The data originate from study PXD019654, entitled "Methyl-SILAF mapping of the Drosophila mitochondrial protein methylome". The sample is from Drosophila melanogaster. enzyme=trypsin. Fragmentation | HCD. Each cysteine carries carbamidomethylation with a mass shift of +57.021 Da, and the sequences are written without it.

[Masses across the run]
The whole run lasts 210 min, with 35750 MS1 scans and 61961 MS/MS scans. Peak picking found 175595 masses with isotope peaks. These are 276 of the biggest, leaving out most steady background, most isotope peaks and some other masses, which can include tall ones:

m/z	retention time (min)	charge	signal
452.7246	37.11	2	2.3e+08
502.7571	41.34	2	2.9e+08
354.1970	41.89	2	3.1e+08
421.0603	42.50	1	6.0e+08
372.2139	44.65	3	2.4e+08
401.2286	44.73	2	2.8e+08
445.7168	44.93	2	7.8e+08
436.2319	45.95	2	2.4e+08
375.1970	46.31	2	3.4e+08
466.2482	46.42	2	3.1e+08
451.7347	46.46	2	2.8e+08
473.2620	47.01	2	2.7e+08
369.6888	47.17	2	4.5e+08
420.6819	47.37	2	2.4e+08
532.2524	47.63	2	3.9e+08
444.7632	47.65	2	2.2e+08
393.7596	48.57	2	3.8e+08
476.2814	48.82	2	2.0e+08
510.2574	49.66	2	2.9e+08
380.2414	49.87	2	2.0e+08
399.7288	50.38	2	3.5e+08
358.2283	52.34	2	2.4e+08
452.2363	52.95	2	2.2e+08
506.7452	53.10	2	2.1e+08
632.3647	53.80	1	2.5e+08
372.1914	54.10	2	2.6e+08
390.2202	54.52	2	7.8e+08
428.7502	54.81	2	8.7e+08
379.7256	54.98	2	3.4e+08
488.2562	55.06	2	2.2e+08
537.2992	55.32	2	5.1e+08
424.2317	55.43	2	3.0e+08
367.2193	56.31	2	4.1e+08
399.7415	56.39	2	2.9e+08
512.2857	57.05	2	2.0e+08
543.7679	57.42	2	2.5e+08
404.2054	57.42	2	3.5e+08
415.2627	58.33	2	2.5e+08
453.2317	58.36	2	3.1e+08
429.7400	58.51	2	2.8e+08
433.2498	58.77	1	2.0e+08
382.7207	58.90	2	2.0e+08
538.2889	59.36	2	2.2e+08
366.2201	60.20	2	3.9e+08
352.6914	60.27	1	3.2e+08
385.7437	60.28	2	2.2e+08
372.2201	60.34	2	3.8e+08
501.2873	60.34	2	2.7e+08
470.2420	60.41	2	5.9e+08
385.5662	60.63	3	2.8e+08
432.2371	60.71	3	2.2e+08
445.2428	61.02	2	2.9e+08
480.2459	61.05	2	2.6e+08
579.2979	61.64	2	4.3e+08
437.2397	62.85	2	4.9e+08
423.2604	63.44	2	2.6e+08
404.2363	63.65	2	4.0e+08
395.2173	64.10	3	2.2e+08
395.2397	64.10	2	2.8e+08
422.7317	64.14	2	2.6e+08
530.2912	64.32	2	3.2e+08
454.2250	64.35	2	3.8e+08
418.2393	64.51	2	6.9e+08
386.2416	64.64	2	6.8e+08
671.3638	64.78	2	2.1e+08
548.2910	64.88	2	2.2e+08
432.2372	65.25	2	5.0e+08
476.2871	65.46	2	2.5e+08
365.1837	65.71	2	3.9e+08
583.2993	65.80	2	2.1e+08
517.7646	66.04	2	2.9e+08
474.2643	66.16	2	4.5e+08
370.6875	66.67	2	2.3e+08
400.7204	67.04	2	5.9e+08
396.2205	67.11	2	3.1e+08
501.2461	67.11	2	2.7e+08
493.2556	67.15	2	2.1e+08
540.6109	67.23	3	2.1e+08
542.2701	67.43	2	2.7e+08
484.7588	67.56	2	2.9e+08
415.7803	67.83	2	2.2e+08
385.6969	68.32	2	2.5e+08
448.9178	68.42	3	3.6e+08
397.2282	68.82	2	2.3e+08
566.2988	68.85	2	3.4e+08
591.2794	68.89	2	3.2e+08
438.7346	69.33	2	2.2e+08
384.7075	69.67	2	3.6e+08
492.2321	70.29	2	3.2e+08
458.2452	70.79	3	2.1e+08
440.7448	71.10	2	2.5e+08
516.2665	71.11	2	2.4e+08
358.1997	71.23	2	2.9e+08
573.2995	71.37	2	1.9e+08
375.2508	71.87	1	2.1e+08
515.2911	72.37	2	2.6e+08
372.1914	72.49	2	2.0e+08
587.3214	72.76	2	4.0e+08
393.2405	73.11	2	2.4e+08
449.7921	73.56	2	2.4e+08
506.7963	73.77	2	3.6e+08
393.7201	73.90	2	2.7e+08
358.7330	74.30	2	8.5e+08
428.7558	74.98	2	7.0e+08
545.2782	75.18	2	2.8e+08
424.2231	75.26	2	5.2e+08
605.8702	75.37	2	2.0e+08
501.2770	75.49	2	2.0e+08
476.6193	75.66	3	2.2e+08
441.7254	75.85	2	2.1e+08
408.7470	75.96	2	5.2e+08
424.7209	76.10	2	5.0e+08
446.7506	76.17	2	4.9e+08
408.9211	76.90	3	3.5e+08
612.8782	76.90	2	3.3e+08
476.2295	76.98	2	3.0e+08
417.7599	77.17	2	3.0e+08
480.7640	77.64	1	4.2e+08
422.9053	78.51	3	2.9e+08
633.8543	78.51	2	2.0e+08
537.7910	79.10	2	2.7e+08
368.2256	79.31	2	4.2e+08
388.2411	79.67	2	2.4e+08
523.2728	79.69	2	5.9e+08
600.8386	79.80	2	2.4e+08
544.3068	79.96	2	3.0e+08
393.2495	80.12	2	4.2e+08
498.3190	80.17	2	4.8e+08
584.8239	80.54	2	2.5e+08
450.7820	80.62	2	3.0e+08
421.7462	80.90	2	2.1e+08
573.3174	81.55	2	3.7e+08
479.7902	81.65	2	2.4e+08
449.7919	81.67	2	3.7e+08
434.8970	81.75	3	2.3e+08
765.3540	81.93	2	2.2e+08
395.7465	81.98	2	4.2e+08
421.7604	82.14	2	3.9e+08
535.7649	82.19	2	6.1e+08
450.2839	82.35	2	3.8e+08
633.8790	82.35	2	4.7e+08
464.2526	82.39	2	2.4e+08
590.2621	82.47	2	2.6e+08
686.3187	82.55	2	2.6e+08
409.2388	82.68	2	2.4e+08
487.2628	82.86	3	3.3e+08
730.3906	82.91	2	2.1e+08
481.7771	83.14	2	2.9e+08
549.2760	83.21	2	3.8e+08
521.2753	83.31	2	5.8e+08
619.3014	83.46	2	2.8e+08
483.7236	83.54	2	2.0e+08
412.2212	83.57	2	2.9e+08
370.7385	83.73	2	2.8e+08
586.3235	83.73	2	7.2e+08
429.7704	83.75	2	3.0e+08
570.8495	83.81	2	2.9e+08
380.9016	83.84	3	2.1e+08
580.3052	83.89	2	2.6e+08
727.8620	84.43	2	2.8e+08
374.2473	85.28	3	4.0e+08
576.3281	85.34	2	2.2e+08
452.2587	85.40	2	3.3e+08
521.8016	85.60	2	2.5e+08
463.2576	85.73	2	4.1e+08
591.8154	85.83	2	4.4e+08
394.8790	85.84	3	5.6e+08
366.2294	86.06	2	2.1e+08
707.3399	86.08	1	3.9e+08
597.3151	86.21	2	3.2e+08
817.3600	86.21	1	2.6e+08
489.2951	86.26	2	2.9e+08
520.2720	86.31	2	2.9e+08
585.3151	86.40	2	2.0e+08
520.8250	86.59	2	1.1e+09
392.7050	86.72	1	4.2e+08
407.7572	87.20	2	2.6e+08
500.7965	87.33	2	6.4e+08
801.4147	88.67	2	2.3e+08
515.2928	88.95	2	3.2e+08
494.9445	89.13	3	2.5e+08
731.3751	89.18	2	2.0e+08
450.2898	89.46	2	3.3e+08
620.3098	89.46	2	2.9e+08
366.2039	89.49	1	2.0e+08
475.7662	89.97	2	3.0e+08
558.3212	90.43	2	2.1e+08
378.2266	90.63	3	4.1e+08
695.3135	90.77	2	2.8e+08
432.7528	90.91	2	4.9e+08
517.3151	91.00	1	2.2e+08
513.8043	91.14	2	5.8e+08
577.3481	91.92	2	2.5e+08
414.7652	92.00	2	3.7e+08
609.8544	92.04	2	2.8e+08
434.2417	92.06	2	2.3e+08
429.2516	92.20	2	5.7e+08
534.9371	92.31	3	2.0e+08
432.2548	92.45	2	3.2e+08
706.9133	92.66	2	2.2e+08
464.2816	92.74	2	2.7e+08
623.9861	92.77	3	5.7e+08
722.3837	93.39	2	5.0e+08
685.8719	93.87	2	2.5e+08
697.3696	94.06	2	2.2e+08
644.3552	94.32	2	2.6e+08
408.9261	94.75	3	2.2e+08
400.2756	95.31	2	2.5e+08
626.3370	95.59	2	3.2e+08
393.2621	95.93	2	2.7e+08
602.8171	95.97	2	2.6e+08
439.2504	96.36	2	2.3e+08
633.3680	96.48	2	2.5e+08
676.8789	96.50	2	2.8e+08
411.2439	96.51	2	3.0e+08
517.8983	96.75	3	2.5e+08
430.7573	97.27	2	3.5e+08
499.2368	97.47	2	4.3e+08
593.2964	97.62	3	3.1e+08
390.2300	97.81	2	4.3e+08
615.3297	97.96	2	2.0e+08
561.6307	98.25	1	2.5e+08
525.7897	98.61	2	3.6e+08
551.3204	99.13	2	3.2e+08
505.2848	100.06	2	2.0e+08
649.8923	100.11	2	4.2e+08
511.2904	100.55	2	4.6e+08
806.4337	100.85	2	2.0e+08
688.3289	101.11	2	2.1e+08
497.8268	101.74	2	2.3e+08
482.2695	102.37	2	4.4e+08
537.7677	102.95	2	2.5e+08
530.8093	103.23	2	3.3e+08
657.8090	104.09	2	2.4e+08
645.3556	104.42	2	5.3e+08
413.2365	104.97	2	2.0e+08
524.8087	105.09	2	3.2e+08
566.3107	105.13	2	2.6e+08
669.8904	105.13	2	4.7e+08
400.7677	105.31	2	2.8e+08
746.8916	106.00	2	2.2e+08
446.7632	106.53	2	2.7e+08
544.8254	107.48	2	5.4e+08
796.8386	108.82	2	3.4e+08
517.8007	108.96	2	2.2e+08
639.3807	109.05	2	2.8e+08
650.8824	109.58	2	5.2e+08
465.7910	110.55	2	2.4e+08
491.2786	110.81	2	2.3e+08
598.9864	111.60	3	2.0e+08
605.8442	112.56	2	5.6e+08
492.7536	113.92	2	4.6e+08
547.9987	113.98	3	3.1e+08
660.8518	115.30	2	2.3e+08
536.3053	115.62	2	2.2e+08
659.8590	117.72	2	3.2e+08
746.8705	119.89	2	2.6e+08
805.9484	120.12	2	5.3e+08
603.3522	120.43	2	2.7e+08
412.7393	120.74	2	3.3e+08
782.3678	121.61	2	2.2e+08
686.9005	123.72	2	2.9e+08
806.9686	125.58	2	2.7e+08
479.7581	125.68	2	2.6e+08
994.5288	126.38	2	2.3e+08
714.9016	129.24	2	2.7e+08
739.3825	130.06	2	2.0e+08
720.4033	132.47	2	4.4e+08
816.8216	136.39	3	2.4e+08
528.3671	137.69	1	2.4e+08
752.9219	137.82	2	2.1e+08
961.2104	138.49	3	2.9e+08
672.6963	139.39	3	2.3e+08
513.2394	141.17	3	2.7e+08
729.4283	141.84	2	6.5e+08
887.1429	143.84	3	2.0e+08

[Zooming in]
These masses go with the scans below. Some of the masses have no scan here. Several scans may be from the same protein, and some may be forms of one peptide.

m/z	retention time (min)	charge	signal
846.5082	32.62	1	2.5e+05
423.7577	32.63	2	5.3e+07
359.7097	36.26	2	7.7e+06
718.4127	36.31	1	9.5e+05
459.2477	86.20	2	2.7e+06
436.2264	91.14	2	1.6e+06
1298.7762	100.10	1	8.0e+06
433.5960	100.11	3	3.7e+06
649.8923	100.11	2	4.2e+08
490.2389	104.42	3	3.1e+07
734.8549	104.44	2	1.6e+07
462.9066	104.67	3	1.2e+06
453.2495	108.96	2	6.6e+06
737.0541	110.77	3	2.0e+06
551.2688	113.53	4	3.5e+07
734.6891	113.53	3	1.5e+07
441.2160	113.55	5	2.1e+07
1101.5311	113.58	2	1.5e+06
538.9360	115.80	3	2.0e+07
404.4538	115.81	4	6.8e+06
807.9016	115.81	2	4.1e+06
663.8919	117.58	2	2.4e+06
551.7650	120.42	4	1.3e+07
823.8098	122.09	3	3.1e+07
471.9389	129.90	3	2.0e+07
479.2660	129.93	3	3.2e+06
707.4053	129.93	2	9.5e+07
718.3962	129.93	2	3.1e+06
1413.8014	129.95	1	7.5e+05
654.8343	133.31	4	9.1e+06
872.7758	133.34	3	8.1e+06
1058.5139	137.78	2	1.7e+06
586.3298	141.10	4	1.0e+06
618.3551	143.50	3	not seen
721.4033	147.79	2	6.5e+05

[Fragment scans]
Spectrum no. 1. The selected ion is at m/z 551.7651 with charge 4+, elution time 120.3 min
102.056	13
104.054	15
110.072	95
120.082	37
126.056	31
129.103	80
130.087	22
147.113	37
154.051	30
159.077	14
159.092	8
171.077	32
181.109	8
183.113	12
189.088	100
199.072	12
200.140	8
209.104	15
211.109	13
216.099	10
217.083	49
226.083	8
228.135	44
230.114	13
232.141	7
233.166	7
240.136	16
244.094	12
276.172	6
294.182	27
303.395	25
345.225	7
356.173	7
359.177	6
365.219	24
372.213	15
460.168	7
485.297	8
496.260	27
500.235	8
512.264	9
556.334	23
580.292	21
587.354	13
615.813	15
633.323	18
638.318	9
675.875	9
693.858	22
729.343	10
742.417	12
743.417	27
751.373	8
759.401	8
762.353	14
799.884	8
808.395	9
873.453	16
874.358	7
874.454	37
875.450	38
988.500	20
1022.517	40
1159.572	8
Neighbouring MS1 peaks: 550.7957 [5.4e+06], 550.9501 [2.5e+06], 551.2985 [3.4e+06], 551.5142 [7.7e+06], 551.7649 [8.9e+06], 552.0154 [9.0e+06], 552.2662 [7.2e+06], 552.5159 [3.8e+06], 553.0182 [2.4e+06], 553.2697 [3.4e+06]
Explained peaks: {"147.113": "y1", "294.182": "y2", "365.219": "y3", "183.113": "y3 2+", "496.260": "y4", "633.323": "y5", "875.450": "y7", "1022.517": "y8", "1159.572": "y9", "580.292": "y9 2+", "615.813": "y10 2+", "693.858": "y12 2+", "751.373": "y13 2+", "808.395": "y14 2+", "217.083": "b2", "460.168": "b4", "874.358": "b8", "129.103": "y1-H2O", "130.087": "y1-NH3", "276.172": "y2-H2O", "799.884": "y14-NH3 2+", "199.072": "b2-H2O", "189.088": "a2", "181.109": "internal-AH-CO", "209.104": "internal-AH", "216.099": "internal-EN-CO", "226.083": "internal-EN-H2O", "228.135": "internal-GVA", "244.094": "internal-EN", "356.173": "internal-AHF", "102.056": "imm E", "104.054": "imm M", "110.072": "imm H", "120.082": "imm F"}
Top hit: SENEKNN(deam)GVAHFLEHMAFK isolated at M+1
Assignment confidence: highly likely, 85%

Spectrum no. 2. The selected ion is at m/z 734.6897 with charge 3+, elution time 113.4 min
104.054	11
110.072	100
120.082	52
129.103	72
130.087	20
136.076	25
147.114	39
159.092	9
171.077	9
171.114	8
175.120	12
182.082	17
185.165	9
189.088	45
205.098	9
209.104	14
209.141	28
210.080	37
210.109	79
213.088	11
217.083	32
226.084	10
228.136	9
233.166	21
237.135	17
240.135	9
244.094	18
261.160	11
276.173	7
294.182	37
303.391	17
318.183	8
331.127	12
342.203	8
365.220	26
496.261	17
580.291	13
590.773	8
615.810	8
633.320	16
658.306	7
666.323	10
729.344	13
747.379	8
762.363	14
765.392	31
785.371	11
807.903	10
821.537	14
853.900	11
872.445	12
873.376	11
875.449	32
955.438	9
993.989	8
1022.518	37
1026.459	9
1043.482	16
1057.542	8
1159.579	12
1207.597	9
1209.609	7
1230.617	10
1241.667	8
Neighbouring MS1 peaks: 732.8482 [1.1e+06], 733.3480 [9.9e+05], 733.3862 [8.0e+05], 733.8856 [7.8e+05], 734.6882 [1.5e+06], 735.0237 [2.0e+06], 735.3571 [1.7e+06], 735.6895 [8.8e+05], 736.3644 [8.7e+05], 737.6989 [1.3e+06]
Explained peaks: {"147.114": "y1", "294.182": "y2", "365.220": "y3", "496.261": "y4", "633.320": "y5", "762.363": "y6", "875.449": "y7", "1022.518": "y8", "1159.579": "y9", "580.291": "y9 2+", "1230.617": "y10", "615.810": "y10 2+", "807.903": "y14 2+", "217.083": "b2", "331.127": "b3", "873.376": "b8", "1043.482": "b10", "590.773": "b11 2+", "785.371": "b14 2+", "853.900": "b15 2+", "129.103": "y1-H2O", "130.087": "y1-NH3", "276.173": "y2-H2O", "1026.459": "b10-NH3", "189.088": "a2", "171.114": "internal-VA", "209.104": "internal-AH", "226.084": "internal-EN-H2O", "228.136": "internal-GVA", "233.166": "internal-FL-CO", "244.094": "internal-EN", "261.160": "internal-FL", "104.054": "imm M", "110.072": "imm H", "120.082": "imm F"}
Top hit: SENEKNNGVAHFLEHMAFK
Assignment confidence: almost certain, 99%

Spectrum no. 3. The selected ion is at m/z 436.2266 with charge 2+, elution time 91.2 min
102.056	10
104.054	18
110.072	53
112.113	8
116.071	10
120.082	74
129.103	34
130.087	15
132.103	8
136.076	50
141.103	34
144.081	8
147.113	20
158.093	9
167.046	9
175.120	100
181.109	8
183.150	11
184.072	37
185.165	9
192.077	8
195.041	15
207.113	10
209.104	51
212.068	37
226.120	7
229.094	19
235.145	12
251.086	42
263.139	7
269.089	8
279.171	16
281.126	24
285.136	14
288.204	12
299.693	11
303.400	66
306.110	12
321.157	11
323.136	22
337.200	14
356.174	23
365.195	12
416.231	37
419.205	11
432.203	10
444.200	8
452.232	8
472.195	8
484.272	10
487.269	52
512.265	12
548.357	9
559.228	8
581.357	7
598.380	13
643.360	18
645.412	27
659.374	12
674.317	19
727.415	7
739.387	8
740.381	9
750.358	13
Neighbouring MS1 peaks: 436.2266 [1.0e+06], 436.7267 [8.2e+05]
Explained peaks: {"132.103": "y1", "279.171": "y2", "416.231": "y3", "487.269": "y4", "643.360": "y6", "229.094": "b2", "740.381": "y7-NH3", "212.068": "b2-NH3", "269.089": "b3-NH3", "356.174": "internal-AHF", "365.195": "internal-GVAH", "110.072": "imm H", "120.082": "imm F"}
Top hit: NNGVAHFL
Assignment confidence: almost certain, 98%

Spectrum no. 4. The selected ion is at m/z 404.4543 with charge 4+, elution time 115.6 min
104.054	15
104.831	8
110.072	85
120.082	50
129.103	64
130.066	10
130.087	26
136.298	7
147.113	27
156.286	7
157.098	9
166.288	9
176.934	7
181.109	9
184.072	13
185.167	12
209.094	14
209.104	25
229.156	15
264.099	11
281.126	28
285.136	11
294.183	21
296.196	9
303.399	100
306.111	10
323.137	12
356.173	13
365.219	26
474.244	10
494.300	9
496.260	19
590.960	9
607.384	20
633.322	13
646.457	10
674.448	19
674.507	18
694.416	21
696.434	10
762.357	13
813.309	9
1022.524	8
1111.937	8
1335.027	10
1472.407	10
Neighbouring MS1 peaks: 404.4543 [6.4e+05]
Relative to scan 2, the neutral mass is about 587.26 Da lighter. Shared peaks include that scan's y1, y2, y3, y4, y5, y6 and y8.
Explained peaks: {"147.113": "y1", "294.183": "y2", "365.219": "y3", "496.260": "y4", "633.322": "y5", "762.357": "y6", "1022.524": "y8", "129.103": "y1-H2O", "130.087": "y1-NH3", "356.173": "internal-AHF", "104.054": "imm M", "110.072": "imm H", "120.082": "imm F"}
Top hit: NNGVAHFLEHMAFK
Assignment confidence: almost certain, 99%

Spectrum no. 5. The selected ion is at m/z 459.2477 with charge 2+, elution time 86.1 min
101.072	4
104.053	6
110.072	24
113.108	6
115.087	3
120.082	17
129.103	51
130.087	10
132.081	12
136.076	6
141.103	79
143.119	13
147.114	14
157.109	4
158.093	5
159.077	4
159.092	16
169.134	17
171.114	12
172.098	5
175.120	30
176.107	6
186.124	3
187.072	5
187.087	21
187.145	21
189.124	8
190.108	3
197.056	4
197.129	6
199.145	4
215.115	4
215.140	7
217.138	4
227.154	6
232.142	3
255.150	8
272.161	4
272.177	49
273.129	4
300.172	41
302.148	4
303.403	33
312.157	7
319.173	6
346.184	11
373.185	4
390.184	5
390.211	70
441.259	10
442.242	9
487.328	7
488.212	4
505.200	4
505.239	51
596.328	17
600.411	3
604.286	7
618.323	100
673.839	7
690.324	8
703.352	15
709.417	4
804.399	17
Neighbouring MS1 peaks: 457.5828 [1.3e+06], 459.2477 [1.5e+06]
Explained peaks: {"175.120": "y1", "319.173": "y3", "390.211": "y4", "505.239": "y5", "618.323": "y6", "804.399": "y7", "300.172": "b2", "157.109": "y1-H2O", "158.093": "y1-NH3", "302.148": "y3-NH3", "373.185": "y4-NH3", "488.212": "y5-NH3", "272.177": "a2", "159.077": "internal-DA-CO", "187.072": "internal-DA", "159.092": "imm W"}
Top hit: LWIDAGSR
Assignment confidence: almost certain, 98%

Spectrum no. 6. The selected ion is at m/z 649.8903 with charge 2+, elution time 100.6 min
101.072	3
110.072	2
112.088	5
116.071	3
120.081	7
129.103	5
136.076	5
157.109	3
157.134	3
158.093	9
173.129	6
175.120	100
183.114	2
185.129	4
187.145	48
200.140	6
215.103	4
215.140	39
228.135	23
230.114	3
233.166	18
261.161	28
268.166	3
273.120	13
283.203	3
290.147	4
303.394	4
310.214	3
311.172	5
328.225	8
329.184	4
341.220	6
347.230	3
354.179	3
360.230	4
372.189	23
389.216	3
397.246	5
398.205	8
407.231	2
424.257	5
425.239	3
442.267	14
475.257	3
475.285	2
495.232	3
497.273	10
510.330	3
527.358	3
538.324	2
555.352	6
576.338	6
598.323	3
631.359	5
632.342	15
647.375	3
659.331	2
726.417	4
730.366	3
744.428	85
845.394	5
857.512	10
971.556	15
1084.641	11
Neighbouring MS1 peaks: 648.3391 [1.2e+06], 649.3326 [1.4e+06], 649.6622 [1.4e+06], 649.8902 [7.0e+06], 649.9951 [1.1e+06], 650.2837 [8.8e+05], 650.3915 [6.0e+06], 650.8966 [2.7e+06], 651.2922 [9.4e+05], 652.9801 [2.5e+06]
Explained peaks: {"347.230": "y3", "475.285": "y4", "576.338": "y5", "647.375": "y6", "744.428": "y7", "857.512": "y8", "971.556": "y9", "1084.641": "y10", "215.140": "b2", "328.225": "b3", "442.267": "b4", "555.352": "b5", "129.103": "y1-H2O", "726.417": "y7-H2O", "310.214": "b3-H2O", "424.257": "b4-H2O", "425.239": "b4-NH3", "538.324": "b5-NH3", "187.145": "a2", "527.358": "a5", "200.140": "internal-LN-CO", "228.135": "internal-LN", "230.114": "internal-TQ", "311.172": "internal-TQV-H2O", "329.184": "internal-TQV", "341.220": "internal-LLN", "398.205": "internal-PATQ", "497.273": "internal-PATQV", "598.323": "internal-PATQVT", "101.072": "imm Q"}
Top hit: TLLNIPATQVTK
Assignment confidence: almost certain, 99%

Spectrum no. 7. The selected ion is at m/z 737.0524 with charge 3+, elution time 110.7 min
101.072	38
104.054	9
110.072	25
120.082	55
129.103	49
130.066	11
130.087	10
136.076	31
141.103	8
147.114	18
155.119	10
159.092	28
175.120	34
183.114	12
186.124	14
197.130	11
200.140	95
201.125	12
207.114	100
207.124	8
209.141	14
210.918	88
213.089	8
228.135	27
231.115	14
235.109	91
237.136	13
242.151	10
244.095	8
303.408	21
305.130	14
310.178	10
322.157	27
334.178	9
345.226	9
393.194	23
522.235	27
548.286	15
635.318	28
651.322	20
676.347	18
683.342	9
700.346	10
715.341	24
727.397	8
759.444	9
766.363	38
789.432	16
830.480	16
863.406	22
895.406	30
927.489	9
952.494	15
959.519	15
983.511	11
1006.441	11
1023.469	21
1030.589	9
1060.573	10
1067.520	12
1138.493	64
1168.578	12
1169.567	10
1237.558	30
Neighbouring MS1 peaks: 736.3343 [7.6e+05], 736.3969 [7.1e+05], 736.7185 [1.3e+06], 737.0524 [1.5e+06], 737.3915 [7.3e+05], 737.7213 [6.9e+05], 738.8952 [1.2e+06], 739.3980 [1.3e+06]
Explained peaks: {"147.114": "y1", "310.178": "y2", "548.286": "y4", "676.347": "y5", "789.432": "y6", "952.494": "y7", "1067.520": "y8", "1168.578": "y9", "228.135": "b2", "927.489": "b9", "129.103": "y1-H2O", "130.087": "y1-NH3", "200.140": "a2", "101.072": "imm Q", "110.072": "imm H", "136.076": "imm Y"}
Top hit: NIQSIGKADLTDYIQTHYK isolated at M+1
Assignment confidence: almost certain, 99%

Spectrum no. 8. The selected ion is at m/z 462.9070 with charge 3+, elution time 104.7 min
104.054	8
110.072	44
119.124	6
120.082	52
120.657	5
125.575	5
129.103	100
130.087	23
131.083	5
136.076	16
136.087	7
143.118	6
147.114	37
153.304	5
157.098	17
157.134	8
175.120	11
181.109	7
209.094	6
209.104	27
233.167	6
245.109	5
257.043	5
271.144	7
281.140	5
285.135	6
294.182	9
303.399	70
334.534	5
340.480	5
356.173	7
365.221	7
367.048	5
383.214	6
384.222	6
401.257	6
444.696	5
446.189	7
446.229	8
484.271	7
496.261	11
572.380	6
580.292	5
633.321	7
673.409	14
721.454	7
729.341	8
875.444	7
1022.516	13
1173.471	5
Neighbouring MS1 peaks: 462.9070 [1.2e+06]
Against scan 4, the neutral mass is about 228.09 Da lighter. Shared peaks include that scan's y1, y2, y3, y4, y5 and y8.
Explained peaks: {"147.114": "y1", "294.182": "y2", "365.221": "y3", "496.261": "y4", "633.321": "y5", "875.444": "y7", "1022.516": "y8", "580.292": "y9 2+", "157.098": "b2", "446.229": "b8 2+", "130.087": "y1-NH3", "129.103": "a2", "181.109": "internal-AH-CO", "209.104": "internal-AH", "285.135": "internal-HF", "356.173": "internal-AHF", "104.054": "imm M", "110.072": "imm H", "120.082": "imm F"}
Top hit: GVAHFLEHMAFK
Assignment confidence: almost certain, 99%

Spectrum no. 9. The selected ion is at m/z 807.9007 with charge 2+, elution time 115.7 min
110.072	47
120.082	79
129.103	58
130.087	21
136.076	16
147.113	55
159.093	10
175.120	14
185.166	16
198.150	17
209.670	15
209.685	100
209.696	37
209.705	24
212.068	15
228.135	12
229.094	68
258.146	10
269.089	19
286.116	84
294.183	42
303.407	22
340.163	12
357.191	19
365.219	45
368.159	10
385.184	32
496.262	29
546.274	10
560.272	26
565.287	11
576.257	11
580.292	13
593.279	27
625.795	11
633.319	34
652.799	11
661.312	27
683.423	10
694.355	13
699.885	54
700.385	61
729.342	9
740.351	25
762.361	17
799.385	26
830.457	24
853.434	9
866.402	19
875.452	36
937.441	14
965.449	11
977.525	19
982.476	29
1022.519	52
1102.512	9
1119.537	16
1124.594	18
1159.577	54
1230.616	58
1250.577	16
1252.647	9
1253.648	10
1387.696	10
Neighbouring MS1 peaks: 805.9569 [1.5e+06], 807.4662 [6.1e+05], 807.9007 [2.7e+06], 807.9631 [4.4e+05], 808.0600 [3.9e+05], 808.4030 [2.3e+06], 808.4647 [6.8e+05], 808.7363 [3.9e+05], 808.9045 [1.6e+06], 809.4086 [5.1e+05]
The same neutral mass as scan 4, at another charge and at about the same time. Recurring here: that scan's y1, y2, y3, y4, y5, y6 and y8.
Explained peaks: {"147.113": "y1", "294.183": "y2", "365.219": "y3", "496.262": "y4", "633.319": "y5", "762.361": "y6", "875.452": "y7", "1022.519": "y8", "1159.577": "y9", "580.292": "y9 2+", "1230.616": "y10", "229.094": "b2", "286.116": "b3", "385.184": "b4", "593.279": "b6", "740.351": "b7", "853.434": "b8", "982.476": "b9", "1119.537": "b10", "560.272": "b10 2+", "1250.577": "b11", "625.795": "b11 2+", "661.312": "b12 2+", "129.103": "y1-H2O", "130.087": "y1-NH3", "212.068": "b2-NH3", "269.089": "b3-NH3", "368.159": "b4-NH3", "576.257": "b6-NH3", "965.449": "b9-NH3", "1102.512": "b10-NH3", "652.799": "b12-NH3 2+", "357.191": "a4", "565.287": "a6", "799.385": "precursor-NH3 2+", "228.135": "internal-GVA", "110.072": "imm H", "120.082": "imm F"}
Top hit: NNGVAHFLEHMAFK
Assignment confidence: almost certain, 99%

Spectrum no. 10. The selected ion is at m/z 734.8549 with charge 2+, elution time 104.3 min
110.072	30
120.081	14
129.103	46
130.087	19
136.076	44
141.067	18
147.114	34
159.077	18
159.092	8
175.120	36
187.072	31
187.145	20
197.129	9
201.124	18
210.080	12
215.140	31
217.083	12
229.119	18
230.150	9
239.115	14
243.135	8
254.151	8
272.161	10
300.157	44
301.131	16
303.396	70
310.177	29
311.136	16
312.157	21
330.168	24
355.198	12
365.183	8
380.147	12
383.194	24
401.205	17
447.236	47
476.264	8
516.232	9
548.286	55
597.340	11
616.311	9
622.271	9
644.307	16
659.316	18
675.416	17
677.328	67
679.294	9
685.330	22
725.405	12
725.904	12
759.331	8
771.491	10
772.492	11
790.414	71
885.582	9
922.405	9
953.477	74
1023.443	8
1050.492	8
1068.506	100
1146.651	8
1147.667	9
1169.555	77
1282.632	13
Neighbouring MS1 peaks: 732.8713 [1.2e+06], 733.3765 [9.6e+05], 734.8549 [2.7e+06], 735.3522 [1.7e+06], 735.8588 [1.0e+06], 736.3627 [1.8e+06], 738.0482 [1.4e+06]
Explained peaks: {"147.114": "y1", "310.177": "y2", "447.236": "y3", "548.286": "y4", "677.328": "y5", "790.414": "y6", "953.477": "y7", "1068.506": "y8", "1169.555": "y9", "1282.632": "y10", "187.072": "b2", "300.157": "b3", "401.205": "b4", "516.232": "b5", "679.294": "b6", "129.103": "y1-H2O", "130.087": "y1-NH3", "659.316": "y5-H2O", "1050.492": "y8-H2O", "383.194": "b4-H2O", "159.077": "a2", "272.161": "a3", "187.145": "internal-LT-CO", "197.129": "internal-LT-H2O", "201.124": "internal-DL-CO", "215.140": "internal-LT", "217.083": "internal-TD", "229.119": "internal-DL", "239.115": "internal-TH", "243.135": "internal-IQ(deam)", "301.131": "internal-HY", "312.157": "internal-DLT-H2O", "330.168": "internal-DLT", "380.147": "internal-TDY", "110.072": "imm H", "136.076": "imm Y"}
Top hit: ADLTDYIQ(deam)THYK
Assignment confidence: almost certain, 99%

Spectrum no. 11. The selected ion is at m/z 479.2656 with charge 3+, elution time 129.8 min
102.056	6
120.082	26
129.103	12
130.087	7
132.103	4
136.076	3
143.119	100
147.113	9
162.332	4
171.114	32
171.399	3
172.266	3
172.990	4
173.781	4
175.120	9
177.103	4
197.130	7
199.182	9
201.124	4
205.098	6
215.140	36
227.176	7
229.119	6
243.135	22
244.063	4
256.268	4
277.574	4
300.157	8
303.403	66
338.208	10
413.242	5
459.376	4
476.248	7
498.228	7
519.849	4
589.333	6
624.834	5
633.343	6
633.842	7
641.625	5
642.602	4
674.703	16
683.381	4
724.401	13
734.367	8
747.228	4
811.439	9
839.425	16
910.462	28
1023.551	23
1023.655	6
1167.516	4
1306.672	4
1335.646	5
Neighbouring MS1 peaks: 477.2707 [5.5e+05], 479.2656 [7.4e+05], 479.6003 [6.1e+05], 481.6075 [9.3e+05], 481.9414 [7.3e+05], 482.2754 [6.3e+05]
Explained peaks: {"147.113": "y1", "476.248": "y4", "589.333": "y5", "839.425": "y7", "910.462": "y8", "1023.551": "y9", "633.343": "y11 2+", "171.114": "b2", "300.157": "b3", "413.242": "b4", "734.367": "b7", "129.103": "y1-H2O", "130.087": "y1-NH3", "624.834": "y11-NH3 2+", "143.119": "a2", "199.182": "internal-IL-CO", "201.124": "internal-VE-CO", "215.140": "internal-EI-CO", "227.176": "internal-IL", "229.119": "internal-VE", "243.135": "internal-EI", "102.056": "imm E", "633.842": "y11 2+ iso1"}
Top hit: AVEILADIIQNSK with a sodium ion in place of a proton (+21.982 Da) (unlocalised)
Assignment confidence: highly likely, 90%

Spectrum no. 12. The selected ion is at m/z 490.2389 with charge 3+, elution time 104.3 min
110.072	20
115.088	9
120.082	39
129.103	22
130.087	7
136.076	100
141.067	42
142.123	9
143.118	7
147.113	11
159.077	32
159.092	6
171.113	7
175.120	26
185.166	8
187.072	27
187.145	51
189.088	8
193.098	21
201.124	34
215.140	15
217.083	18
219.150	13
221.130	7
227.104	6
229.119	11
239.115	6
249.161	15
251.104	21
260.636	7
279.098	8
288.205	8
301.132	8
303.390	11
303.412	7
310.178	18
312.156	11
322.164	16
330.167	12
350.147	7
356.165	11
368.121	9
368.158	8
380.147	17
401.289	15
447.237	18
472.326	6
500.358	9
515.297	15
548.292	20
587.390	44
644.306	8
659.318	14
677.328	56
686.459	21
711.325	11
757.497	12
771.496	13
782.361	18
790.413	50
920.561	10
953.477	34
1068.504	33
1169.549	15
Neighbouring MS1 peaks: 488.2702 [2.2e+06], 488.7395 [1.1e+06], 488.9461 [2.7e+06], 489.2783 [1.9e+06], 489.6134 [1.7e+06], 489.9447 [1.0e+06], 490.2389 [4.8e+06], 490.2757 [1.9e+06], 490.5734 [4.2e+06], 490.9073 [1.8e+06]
Same neutral mass as scan 10, in a different charge state and at about the same time. Shared peaks include scan 10's y1, y2, y3, y5, y6, y7, y8 and y9.
Explained peaks: {"147.113": "y1", "310.178": "y2", "447.237": "y3", "677.328": "y5", "790.413": "y6", "953.477": "y7", "1068.504": "y8", "1169.549": "y9", "187.072": "b2", "129.103": "y1-H2O", "130.087": "y1-NH3", "659.318": "y5-H2O", "330.167": "y5-H2O 2+", "159.077": "a2", "350.147": "internal-Q(deam)TH-H2O", "368.158": "internal-Q(deam)TH", "380.147": "internal-TDY", "110.072": "imm H", "136.076": "imm Y"}
Top hit: ADLTDYIQ(deam)THYK
Assignment confidence: almost certain, 99%

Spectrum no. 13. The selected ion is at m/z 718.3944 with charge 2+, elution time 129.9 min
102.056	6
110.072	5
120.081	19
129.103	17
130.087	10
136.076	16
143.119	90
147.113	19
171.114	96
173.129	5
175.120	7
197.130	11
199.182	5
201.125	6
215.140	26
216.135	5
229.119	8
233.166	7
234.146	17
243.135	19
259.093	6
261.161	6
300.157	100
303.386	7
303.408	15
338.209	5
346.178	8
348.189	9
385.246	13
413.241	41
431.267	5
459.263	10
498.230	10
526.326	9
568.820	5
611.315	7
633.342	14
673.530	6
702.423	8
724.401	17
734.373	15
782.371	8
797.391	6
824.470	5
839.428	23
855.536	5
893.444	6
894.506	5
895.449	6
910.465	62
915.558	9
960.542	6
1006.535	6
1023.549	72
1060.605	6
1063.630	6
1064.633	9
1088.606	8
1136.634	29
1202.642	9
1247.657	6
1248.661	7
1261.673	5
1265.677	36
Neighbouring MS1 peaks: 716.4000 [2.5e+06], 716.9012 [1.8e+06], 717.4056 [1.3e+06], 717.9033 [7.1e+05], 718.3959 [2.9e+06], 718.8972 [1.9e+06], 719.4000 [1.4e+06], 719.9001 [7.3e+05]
Same neutral mass as scan 11, at another charge and at about the same time. The peaks in common include scan 11's b3, b4, b7, y1, y7, y8, y9 and y11 2+.
Explained peaks: {"147.113": "y1", "234.146": "y2", "348.189": "y3", "702.423": "y6", "839.428": "y7", "910.465": "y8", "1023.549": "y9", "1136.634": "y10", "568.820": "y10 2+", "1265.677": "y11", "633.342": "y11 2+", "171.114": "b2", "300.157": "b3", "413.241": "b4", "526.326": "b5", "734.373": "b7", "960.542": "b9", "1088.606": "b10", "1202.642": "b11", "129.103": "y1-H2O", "130.087": "y1-NH3", "216.135": "y2-H2O", "893.444": "y8-NH3", "1247.657": "y11-H2O", "1248.661": "y11-NH3", "143.119": "a2", "385.246": "a4", "1060.605": "a10", "201.125": "internal-VE-CO", "215.140": "internal-EI-CO", "229.119": "internal-VE", "243.135": "internal-EI", "102.056": "imm E"}
Top hit: AVEILADIIQNSK and a sodium ion in place of a proton (+21.982 Da), position not fixed by the fragments
Assignment confidence: highly likely, 90%

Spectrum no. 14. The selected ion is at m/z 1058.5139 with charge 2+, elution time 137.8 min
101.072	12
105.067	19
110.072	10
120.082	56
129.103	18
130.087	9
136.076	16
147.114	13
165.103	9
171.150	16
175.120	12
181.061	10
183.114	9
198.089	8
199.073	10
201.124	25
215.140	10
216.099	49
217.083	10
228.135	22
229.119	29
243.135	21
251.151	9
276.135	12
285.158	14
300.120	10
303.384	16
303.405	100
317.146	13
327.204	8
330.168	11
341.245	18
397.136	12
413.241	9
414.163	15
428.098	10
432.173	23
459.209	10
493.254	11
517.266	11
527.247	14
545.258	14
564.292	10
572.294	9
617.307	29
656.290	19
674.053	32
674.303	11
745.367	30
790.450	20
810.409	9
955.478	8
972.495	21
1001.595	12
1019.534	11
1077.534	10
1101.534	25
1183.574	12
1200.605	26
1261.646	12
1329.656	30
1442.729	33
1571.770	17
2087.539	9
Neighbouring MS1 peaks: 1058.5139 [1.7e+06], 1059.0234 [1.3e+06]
Explained peaks: {"617.307": "y5", "745.367": "y7", "972.495": "y9", "1101.534": "y10", "1200.605": "y11", "1329.656": "y12", "1442.729": "y13", "1571.770": "y14", "216.099": "b2", "317.146": "b3", "432.173": "b4", "545.258": "b5", "674.303": "b6", "955.478": "y9-NH3", "1183.574": "y11-NH3", "198.089": "b2-H2O", "199.073": "b2-NH3", "300.120": "b3-NH3", "414.163": "b4-H2O", "527.247": "b5-H2O", "656.290": "b6-H2O", "517.266": "a5", "285.158": "internal-NLG", "330.168": "internal-TDL", "459.209": "internal-TDLE", "101.072": "imm Q", "110.072": "imm H", "136.076": "imm Y"}
Top hit: SQTDLELEVENLGAHLNAY
Assignment confidence: almost certain, 99%

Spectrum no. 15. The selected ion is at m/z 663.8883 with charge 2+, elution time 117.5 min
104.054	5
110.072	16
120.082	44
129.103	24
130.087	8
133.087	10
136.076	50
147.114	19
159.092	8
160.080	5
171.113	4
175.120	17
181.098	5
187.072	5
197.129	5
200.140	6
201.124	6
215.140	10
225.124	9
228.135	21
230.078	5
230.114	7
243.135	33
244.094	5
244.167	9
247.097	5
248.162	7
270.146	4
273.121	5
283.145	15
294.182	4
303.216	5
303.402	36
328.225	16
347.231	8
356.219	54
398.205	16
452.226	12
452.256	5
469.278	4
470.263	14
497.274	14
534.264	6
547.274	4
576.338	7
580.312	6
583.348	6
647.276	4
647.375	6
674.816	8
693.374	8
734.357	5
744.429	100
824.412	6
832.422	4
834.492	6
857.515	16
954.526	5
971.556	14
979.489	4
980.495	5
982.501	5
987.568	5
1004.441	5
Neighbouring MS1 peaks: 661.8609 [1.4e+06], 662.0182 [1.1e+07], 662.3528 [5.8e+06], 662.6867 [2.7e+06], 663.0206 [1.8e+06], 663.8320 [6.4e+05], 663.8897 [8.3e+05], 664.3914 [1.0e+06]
Relative to scan 6, this peptide measures about 28.00 Da heavier. The peaks in common include scan 6's y3, y5, y6, y7, y8 and y9. Moved by the same mass: scan 6's b2 to 243.135, b3 to 356.219, b4 to 470.263, b5 to 583.348.
Explained peaks: {"147.114": "y1", "248.162": "y2", "347.231": "y3", "576.338": "y5", "647.375": "y6", "744.429": "y7", "857.515": "y8", "971.556": "y9", "243.135": "b2", "356.219": "b3", "470.263": "b4", "583.348": "b5", "129.103": "y1-H2O", "130.087": "y1-NH3", "954.526": "y9-NH3", "225.124": "b2-H2O", "452.256": "b4-H2O", "215.140": "a2", "328.225": "a3", "200.140": "internal-LN-CO", "201.124": "internal-VT", "228.135": "internal-LN", "230.114": "internal-TQ", "270.146": "internal-PAT", "398.205": "internal-PATQ", "497.274": "internal-PATQV"}
Top hit: (fo)-TLLNIPATQVTK
Assignment confidence: highly likely, 90%

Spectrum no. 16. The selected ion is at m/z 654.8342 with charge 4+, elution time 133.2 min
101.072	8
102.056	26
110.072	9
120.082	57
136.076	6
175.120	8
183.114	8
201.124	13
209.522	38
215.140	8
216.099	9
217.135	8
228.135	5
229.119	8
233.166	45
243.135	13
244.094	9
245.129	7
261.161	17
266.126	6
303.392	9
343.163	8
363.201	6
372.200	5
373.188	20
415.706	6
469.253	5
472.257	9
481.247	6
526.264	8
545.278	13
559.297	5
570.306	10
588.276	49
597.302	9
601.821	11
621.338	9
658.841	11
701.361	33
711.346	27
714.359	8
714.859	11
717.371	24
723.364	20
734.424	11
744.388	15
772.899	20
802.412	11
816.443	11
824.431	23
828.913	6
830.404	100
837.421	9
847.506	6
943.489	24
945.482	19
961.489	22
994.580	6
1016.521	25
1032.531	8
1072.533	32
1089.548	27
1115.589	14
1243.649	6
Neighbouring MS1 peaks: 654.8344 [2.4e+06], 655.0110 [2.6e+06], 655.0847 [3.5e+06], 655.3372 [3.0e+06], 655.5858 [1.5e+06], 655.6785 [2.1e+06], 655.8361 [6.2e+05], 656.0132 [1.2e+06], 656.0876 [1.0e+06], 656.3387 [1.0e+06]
Explained peaks: {"175.120": "y1", "363.201": "y3", "526.264": "y4", "597.302": "y5", "711.346": "y6", "824.431": "y7", "961.489": "y8", "481.247": "y8 2+", "1032.531": "y9", "1089.548": "y10", "545.278": "y10 2+", "601.821": "y11 2+", "658.841": "y12 2+", "723.364": "y13 2+", "772.899": "y14 2+", "837.421": "y15 2+", "372.200": "b3", "588.276": "b5", "701.361": "b6", "830.404": "b7", "415.706": "b7 2+", "943.489": "b8", "1072.533": "b9", "714.359": "y13-H2O 2+", "828.913": "y15-NH3 2+", "802.412": "a7", "201.124": "internal-DL-CO", "215.140": "internal-LE-CO", "216.099": "internal-SQ", "228.135": "internal-NL", "229.119": "internal-DL", "243.135": "internal-LE", "244.094": "internal-EN", "266.126": "internal-GAH", "343.163": "internal-VEN", "101.072": "imm Q", "102.056": "imm E", "110.072": "imm H", "136.076": "imm Y", "714.859": "y13-H2O 2+ iso1"}
Top hit: RSQTDLELEVENLGAHLNAYTSR
Assignment confidence: almost certain, 99%

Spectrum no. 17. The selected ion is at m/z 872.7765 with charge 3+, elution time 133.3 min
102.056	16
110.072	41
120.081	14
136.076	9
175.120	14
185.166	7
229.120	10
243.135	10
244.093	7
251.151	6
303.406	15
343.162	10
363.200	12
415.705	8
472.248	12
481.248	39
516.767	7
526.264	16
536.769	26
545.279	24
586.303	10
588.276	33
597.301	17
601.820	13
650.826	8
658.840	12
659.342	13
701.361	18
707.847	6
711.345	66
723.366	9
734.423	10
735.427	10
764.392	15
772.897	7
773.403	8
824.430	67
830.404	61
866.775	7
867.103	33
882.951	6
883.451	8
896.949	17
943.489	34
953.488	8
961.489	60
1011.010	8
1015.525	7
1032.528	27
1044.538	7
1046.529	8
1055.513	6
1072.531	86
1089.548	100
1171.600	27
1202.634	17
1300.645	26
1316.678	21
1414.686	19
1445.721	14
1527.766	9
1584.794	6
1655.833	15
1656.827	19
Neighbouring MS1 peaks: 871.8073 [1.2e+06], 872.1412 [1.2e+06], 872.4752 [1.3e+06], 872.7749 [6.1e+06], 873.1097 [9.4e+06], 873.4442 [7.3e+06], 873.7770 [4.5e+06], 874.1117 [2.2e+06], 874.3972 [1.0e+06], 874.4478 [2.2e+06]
Same neutral mass as scan 16, in a different charge state and at about the same time. The peaks in common include that scan's y8 2+, y9, y10, y10 2+, y11 2+, y12 2+, y13 2+ and y14 2+.
Explained peaks: {"175.120": "y1", "363.200": "y3", "526.264": "y4", "597.301": "y5", "711.345": "y6", "824.430": "y7", "961.489": "y8", "481.248": "y8 2+", "1032.528": "y9", "516.767": "y9 2+", "1089.548": "y10", "545.279": "y10 2+", "1202.634": "y11", "601.820": "y11 2+", "1316.678": "y12", "658.840": "y12 2+", "1445.721": "y13", "723.366": "y13 2+", "772.897": "y14 2+", "588.276": "b5", "701.361": "b6", "830.404": "b7", "415.705": "b7 2+", "943.489": "b8", "472.248": "b8 2+", "1072.531": "b9", "536.769": "b9 2+", "1171.600": "b10", "586.303": "b10 2+", "1300.645": "b11", "650.826": "b11 2+", "1414.686": "b12", "707.847": "b12 2+", "1527.766": "b13", "764.392": "b13 2+", "1584.794": "b14", "1655.833": "b15", "896.949": "b16 2+", "953.488": "b17 2+", "1055.513": "b9-NH3", "1044.538": "a9", "866.775": "precursor-H2O 3+", "867.103": "precursor-NH3 3+", "229.120": "internal-DL", "243.135": "internal-LE", "244.093": "internal-EN", "251.151": "internal-HL", "343.162": "internal-VEN", "102.056": "imm E", "110.072": "imm H", "136.076": "imm Y", "659.342": "y12 2+ iso1", "773.403": "y14 2+ iso1", "1656.827": "b15 iso1"}
Top hit: RSQTDLELEVENLGAHLNAYTSR
Assignment confidence: almost certain, 99%

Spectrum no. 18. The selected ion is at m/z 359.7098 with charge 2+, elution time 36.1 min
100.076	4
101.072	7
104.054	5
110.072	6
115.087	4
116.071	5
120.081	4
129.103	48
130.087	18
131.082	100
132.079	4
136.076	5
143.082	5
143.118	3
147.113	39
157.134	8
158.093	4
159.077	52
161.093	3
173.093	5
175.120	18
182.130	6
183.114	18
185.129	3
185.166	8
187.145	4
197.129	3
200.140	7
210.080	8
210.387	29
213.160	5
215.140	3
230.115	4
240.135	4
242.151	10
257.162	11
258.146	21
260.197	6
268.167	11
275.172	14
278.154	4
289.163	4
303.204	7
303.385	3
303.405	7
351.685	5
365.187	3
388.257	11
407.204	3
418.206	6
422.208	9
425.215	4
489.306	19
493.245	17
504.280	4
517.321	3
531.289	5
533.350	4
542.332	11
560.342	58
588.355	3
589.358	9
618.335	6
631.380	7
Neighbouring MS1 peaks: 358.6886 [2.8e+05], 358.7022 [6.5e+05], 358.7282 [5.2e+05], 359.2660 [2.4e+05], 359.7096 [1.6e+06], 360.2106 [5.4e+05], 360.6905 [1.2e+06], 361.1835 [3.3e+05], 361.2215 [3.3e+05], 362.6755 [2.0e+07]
Explained peaks: {"147.113": "y1", "275.172": "y2", "388.257": "y3", "489.306": "y4", "560.342": "y5", "631.380": "y6", "159.077": "b2", "230.115": "b3", "129.103": "y1-H2O", "130.087": "y1-NH3", "257.162": "y2-H2O", "258.146": "y2-NH3", "542.332": "y5-H2O", "131.082": "a2", "115.087": "internal-AA-CO", "143.082": "internal-AA", "173.093": "internal-AT", "187.145": "internal-TL-CO", "197.129": "internal-TL-H2O", "215.140": "internal-TL", "242.151": "internal-LQ", "101.072": "imm Q"}
Top hit: SAATLQK
Assignment confidence: almost certain, 99%

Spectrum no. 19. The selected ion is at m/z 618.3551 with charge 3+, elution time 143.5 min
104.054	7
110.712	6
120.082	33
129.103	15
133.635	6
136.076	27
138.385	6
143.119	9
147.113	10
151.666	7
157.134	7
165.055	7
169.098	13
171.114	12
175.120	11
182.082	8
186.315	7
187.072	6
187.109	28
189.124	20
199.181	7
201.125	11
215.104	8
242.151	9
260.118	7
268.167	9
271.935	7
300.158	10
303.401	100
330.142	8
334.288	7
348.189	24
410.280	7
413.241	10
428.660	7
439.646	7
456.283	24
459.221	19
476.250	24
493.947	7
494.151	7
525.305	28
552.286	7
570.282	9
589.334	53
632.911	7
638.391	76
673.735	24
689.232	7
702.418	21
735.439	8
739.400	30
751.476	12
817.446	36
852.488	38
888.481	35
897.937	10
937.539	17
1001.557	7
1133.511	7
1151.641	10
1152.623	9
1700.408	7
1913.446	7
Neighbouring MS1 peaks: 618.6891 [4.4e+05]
Relative to scan 11, the neutral mass is about 417.27 Da heavier. The peaks in common include scan 11's y1, y4 and y5. Shifted by that mass: that scan's b7 to 1151.641 (b11 here).
Explained peaks: {"147.113": "y1", "348.189": "y3", "476.250": "y4", "589.334": "y5", "702.418": "y6", "817.446": "y7", "888.481": "y8", "1001.557": "y9", "215.104": "b2", "739.400": "b7", "852.488": "b8", "1151.641": "b11", "129.103": "y1-H2O", "459.221": "y4-NH3", "187.109": "a2", "300.158": "internal-AVE", "330.142": "internal-QNS", "413.241": "internal-AVEI", "525.305": "internal-PKAVE", "638.391": "internal-PKAVEI"}
Top hit: DVPKAVEILADIIQNSK
Assignment confidence: almost certain, 99%

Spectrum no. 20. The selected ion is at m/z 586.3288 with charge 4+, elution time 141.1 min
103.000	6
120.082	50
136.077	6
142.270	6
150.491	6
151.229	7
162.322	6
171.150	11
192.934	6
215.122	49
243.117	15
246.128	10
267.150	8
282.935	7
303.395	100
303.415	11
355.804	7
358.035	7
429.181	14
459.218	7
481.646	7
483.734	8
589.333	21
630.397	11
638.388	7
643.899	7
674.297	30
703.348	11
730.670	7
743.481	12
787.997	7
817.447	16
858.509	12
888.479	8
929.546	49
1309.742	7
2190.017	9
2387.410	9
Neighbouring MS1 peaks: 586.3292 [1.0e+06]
Explained peaks: {"589.333": "y5", "817.447": "y7", "888.479": "y8", "703.348": "b6", "459.218": "y4-NH3", "246.128": "a2"}
Top hit: CLSKDVPKAVEILADIIQNSK isolated at M+1
Assignment confidence: about even, 60%

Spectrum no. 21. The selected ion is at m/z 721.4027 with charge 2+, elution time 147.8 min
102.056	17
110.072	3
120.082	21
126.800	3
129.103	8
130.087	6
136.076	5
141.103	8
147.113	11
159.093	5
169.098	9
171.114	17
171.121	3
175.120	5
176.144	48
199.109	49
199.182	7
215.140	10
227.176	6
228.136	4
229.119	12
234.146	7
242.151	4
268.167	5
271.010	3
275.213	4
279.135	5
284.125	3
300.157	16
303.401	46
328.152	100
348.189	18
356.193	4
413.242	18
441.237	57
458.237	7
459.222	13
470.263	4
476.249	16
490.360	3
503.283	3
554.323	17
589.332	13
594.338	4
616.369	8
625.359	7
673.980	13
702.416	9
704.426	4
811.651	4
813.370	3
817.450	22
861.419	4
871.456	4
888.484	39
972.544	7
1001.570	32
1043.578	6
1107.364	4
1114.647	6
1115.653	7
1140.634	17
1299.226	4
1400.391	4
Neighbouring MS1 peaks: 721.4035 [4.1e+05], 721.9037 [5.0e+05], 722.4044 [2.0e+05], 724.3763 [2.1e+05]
Against scan 11, this peptide measures about 6.02 Da heavier. Recurring here: that scan's y1, y4 and y5.
Explained peaks: {"147.113": "y1", "234.146": "y2", "348.189": "y3", "476.249": "y4", "589.332": "y5", "702.416": "y6", "817.450": "y7", "888.484": "y8", "1001.570": "y9", "1114.647": "y10", "199.109": "b2", "328.152": "b3", "441.237": "b4", "554.323": "b5", "625.359": "b6", "129.103": "y1-H2O", "130.087": "y1-NH3", "458.237": "y4-H2O", "459.222": "y4-NH3", "871.456": "y8-NH3", "171.114": "a2", "300.157": "a3", "413.242": "a4", "199.182": "internal-IL-CO", "227.176": "internal-IL", "229.119": "internal-VE", "242.151": "internal-IQ", "356.193": "internal-IQN", "470.263": "internal-DIIQ", "102.056": "imm E", "1115.653": "y10 iso1"}
Top hit: (fo)-AVEILADIIQNSK
Assignment confidence: highly likely, 90%

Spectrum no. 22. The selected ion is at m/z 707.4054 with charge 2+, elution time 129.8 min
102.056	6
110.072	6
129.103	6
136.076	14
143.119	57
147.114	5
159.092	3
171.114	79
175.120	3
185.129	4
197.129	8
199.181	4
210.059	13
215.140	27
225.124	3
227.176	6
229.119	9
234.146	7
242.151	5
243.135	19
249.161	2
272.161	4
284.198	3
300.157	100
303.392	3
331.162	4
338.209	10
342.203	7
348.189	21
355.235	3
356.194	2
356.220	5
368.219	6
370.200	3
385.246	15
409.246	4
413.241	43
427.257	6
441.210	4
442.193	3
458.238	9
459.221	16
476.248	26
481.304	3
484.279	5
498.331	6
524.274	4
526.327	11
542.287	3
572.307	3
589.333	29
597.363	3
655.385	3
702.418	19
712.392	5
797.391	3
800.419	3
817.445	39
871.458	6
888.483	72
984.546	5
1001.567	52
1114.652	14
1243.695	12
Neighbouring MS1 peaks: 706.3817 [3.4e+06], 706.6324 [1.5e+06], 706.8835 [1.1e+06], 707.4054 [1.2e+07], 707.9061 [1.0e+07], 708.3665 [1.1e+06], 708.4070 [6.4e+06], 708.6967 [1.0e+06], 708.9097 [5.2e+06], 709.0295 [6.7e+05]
Compared with scan 13, the neutral mass is about 21.98 Da lighter. The peaks in common include scan 13's b2, b3, b4, b5, y1, y2, y3 and y6. Moved by the same mass: that scan's b7 to 712.392, y7 to 817.445, y8 to 888.483, y9 to 1001.567, y10 to 1114.652.
Explained peaks: {"147.114": "y1", "234.146": "y2", "348.189": "y3", "476.248": "y4", "589.333": "y5", "702.418": "y6", "817.445": "y7", "888.483": "y8", "1001.567": "y9", "1114.652": "y10", "1243.695": "y11", "171.114": "b2", "300.157": "b3", "413.241": "b4", "526.327": "b5", "597.363": "b6", "712.392": "b7", "129.103": "y1-H2O", "331.162": "y3-NH3", "458.238": "y4-H2O", "459.221": "y4-NH3", "572.307": "y5-NH3", "800.419": "y7-NH3", "871.458": "y8-NH3", "984.546": "y9-NH3", "143.119": "a2", "272.161": "a3", "385.246": "a4", "498.331": "a5", "185.129": "internal-LA", "199.181": "internal-IL-CO", "215.140": "internal-EI-CO", "225.124": "internal-EI-H2O", "227.176": "internal-IL", "229.119": "internal-VE", "242.151": "internal-IQ", "243.135": "internal-EI", "338.209": "internal-EIL-H2O", "342.203": "internal-VEI", "355.235": "internal-IIQ", "356.194": "internal-IQN", "356.220": "internal-EIL", "427.257": "internal-EILA", "102.056": "imm E"}
Top hit: AVEILADIIQNSK
Assignment confidence: almost certain, 99%

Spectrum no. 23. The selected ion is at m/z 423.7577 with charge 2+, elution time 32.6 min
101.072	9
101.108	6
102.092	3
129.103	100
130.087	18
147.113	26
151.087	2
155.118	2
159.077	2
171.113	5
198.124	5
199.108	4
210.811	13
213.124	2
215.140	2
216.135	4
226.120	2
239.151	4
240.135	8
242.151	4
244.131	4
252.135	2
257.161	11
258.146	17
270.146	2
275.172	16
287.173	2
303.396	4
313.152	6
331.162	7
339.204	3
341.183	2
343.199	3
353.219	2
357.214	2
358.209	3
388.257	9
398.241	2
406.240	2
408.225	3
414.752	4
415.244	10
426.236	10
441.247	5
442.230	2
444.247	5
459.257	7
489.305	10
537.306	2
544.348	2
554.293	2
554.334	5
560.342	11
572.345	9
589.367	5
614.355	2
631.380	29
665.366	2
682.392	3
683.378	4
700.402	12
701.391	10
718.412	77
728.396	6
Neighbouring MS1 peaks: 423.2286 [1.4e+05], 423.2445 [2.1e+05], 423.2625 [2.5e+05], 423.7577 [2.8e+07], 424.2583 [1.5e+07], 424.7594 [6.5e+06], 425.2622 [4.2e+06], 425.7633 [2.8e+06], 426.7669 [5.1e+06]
Relative to scan 18, this peptide measures about 128.10 Da heavier. Shared peaks include that scan's y1, y2, y3, y4, y5 and y6. Moved by the same mass: scan 18's b2 to 287.173 (b3 here), b3 to 358.209 (b4 here).
Explained peaks: {"147.113": "y1", "275.172": "y2", "388.257": "y3", "489.305": "y4", "560.342": "y5", "631.380": "y6", "718.412": "y7", "216.135": "b2", "287.173": "b3", "358.209": "b4", "459.257": "b5", "572.345": "b6", "700.402": "b7", "129.103": "y1-H2O", "130.087": "y1-NH3", "257.161": "y2-H2O", "258.146": "y2-NH3", "614.355": "y6-NH3", "701.391": "y7-NH3", "198.124": "b2-H2O", "199.108": "b2-NH3", "270.146": "b3-NH3", "341.183": "b4-NH3", "441.247": "b5-H2O", "442.230": "b5-NH3", "554.334": "b6-H2O", "682.392": "b7-H2O", "683.378": "b7-NH3", "101.108": "a1", "544.348": "a6", "414.752": "precursor-H2O 2+", "415.244": "precursor-NH3 2+", "159.077": "internal-SA", "215.140": "internal-TL", "226.120": "internal-AAT-H2O", "242.151": "internal-LQ", "244.131": "internal-AAT", "331.162": "internal-SAAT", "343.199": "internal-TLQ", "357.214": "internal-AATL", "101.072": "imm Q"}
Top hit: KSAATLQK
Assignment confidence: almost certain, 99%

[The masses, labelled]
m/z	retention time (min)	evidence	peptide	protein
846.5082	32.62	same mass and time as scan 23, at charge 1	KSAATLQK	UQCR-C1
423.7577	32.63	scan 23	KSAATLQK	UQCR-C1
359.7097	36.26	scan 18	SAATLQK	UQCR-C1
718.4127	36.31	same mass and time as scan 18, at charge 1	SAATLQK	UQCR-C1
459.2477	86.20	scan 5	LWIDAGSR	UQCR-C1
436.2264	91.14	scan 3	NNGVAHFL	UQCR-C1
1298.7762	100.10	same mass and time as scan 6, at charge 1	TLLNIPATQVTK	UQCR-C1
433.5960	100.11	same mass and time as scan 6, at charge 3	TLLNIPATQVTK	UQCR-C1
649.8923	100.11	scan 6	TLLNIPATQVTK	UQCR-C1
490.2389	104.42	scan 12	ADLTDYIQ(deam)THYK	UQCR-C1
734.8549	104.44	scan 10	ADLTDYIQ(deam)THYK	UQCR-C1
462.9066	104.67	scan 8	GVAHFLEHMAFK	UQCR-C1
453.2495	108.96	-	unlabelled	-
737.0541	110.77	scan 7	NIQSIGKADLTDYIQTHYK isolated at M+1	UQCR-C1
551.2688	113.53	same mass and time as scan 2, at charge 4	SENEKNNGVAHFLEHMAFK	UQCR-C1
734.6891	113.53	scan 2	SENEKNNGVAHFLEHMAFK	UQCR-C1
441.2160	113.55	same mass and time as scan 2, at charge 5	SENEKNNGVAHFLEHMAFK	UQCR-C1
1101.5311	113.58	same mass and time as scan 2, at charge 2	SENEKNNGVAHFLEHMAFK	UQCR-C1
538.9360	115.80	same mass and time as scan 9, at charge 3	NNGVAHFLEHMAFK	UQCR-C1
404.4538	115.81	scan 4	NNGVAHFLEHMAFK	UQCR-C1
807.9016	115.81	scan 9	NNGVAHFLEHMAFK	UQCR-C1
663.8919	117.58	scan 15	(fo)-TLLNIPATQVTK	UQCR-C1
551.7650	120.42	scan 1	SENEKNN(deam)GVAHFLEHMAFK isolated at M+1	UQCR-C1
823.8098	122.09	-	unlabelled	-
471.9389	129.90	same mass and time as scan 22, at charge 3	AVEILADIIQNSK	UQCR-C1
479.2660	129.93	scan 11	AVEILADIIQNSK and a sodium ion in place of a proton (+21.982 Da), position not fixed by the fragments	UQCR-C1
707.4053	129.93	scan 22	AVEILADIIQNSK	UQCR-C1
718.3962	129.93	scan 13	AVEILADIIQNSK + a sodium ion in place of a proton (+21.982 Da) (site open)	UQCR-C1
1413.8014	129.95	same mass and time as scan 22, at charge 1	AVEILADIIQNSK	UQCR-C1
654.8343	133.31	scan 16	RSQTDLELEVENLGAHLNAYTSR	UQCR-C1
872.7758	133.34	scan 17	RSQTDLELEVENLGAHLNAYTSR	UQCR-C1
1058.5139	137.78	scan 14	SQTDLELEVENLGAHLNAY	UQCR-C1
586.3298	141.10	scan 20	CLSKDVPKAVEILADIIQNSK isolated at M+1 (uncertain)	UQCR-C1, if the peptide is right
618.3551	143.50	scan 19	DVPKAVEILADIIQNSK	UQCR-C1
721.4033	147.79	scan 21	(fo)-AVEILADIIQNSK	UQCR-C1

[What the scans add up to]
- Scans 1, 2, 3, 4, 5, 6, 7, 8, 9, 10, 11, 12, 13, 14, 15, 16, 17, 18, 19, 21, 22 and 23: 14 peptides of Mitochondrial-processing peptidase subunit beta (UQCR-C1, Q9VFF0). These scans cover residues 26-45, 66-92, 97-119, 132-148 and 200-218 of its 470 residues. Scan 20 may belong here too.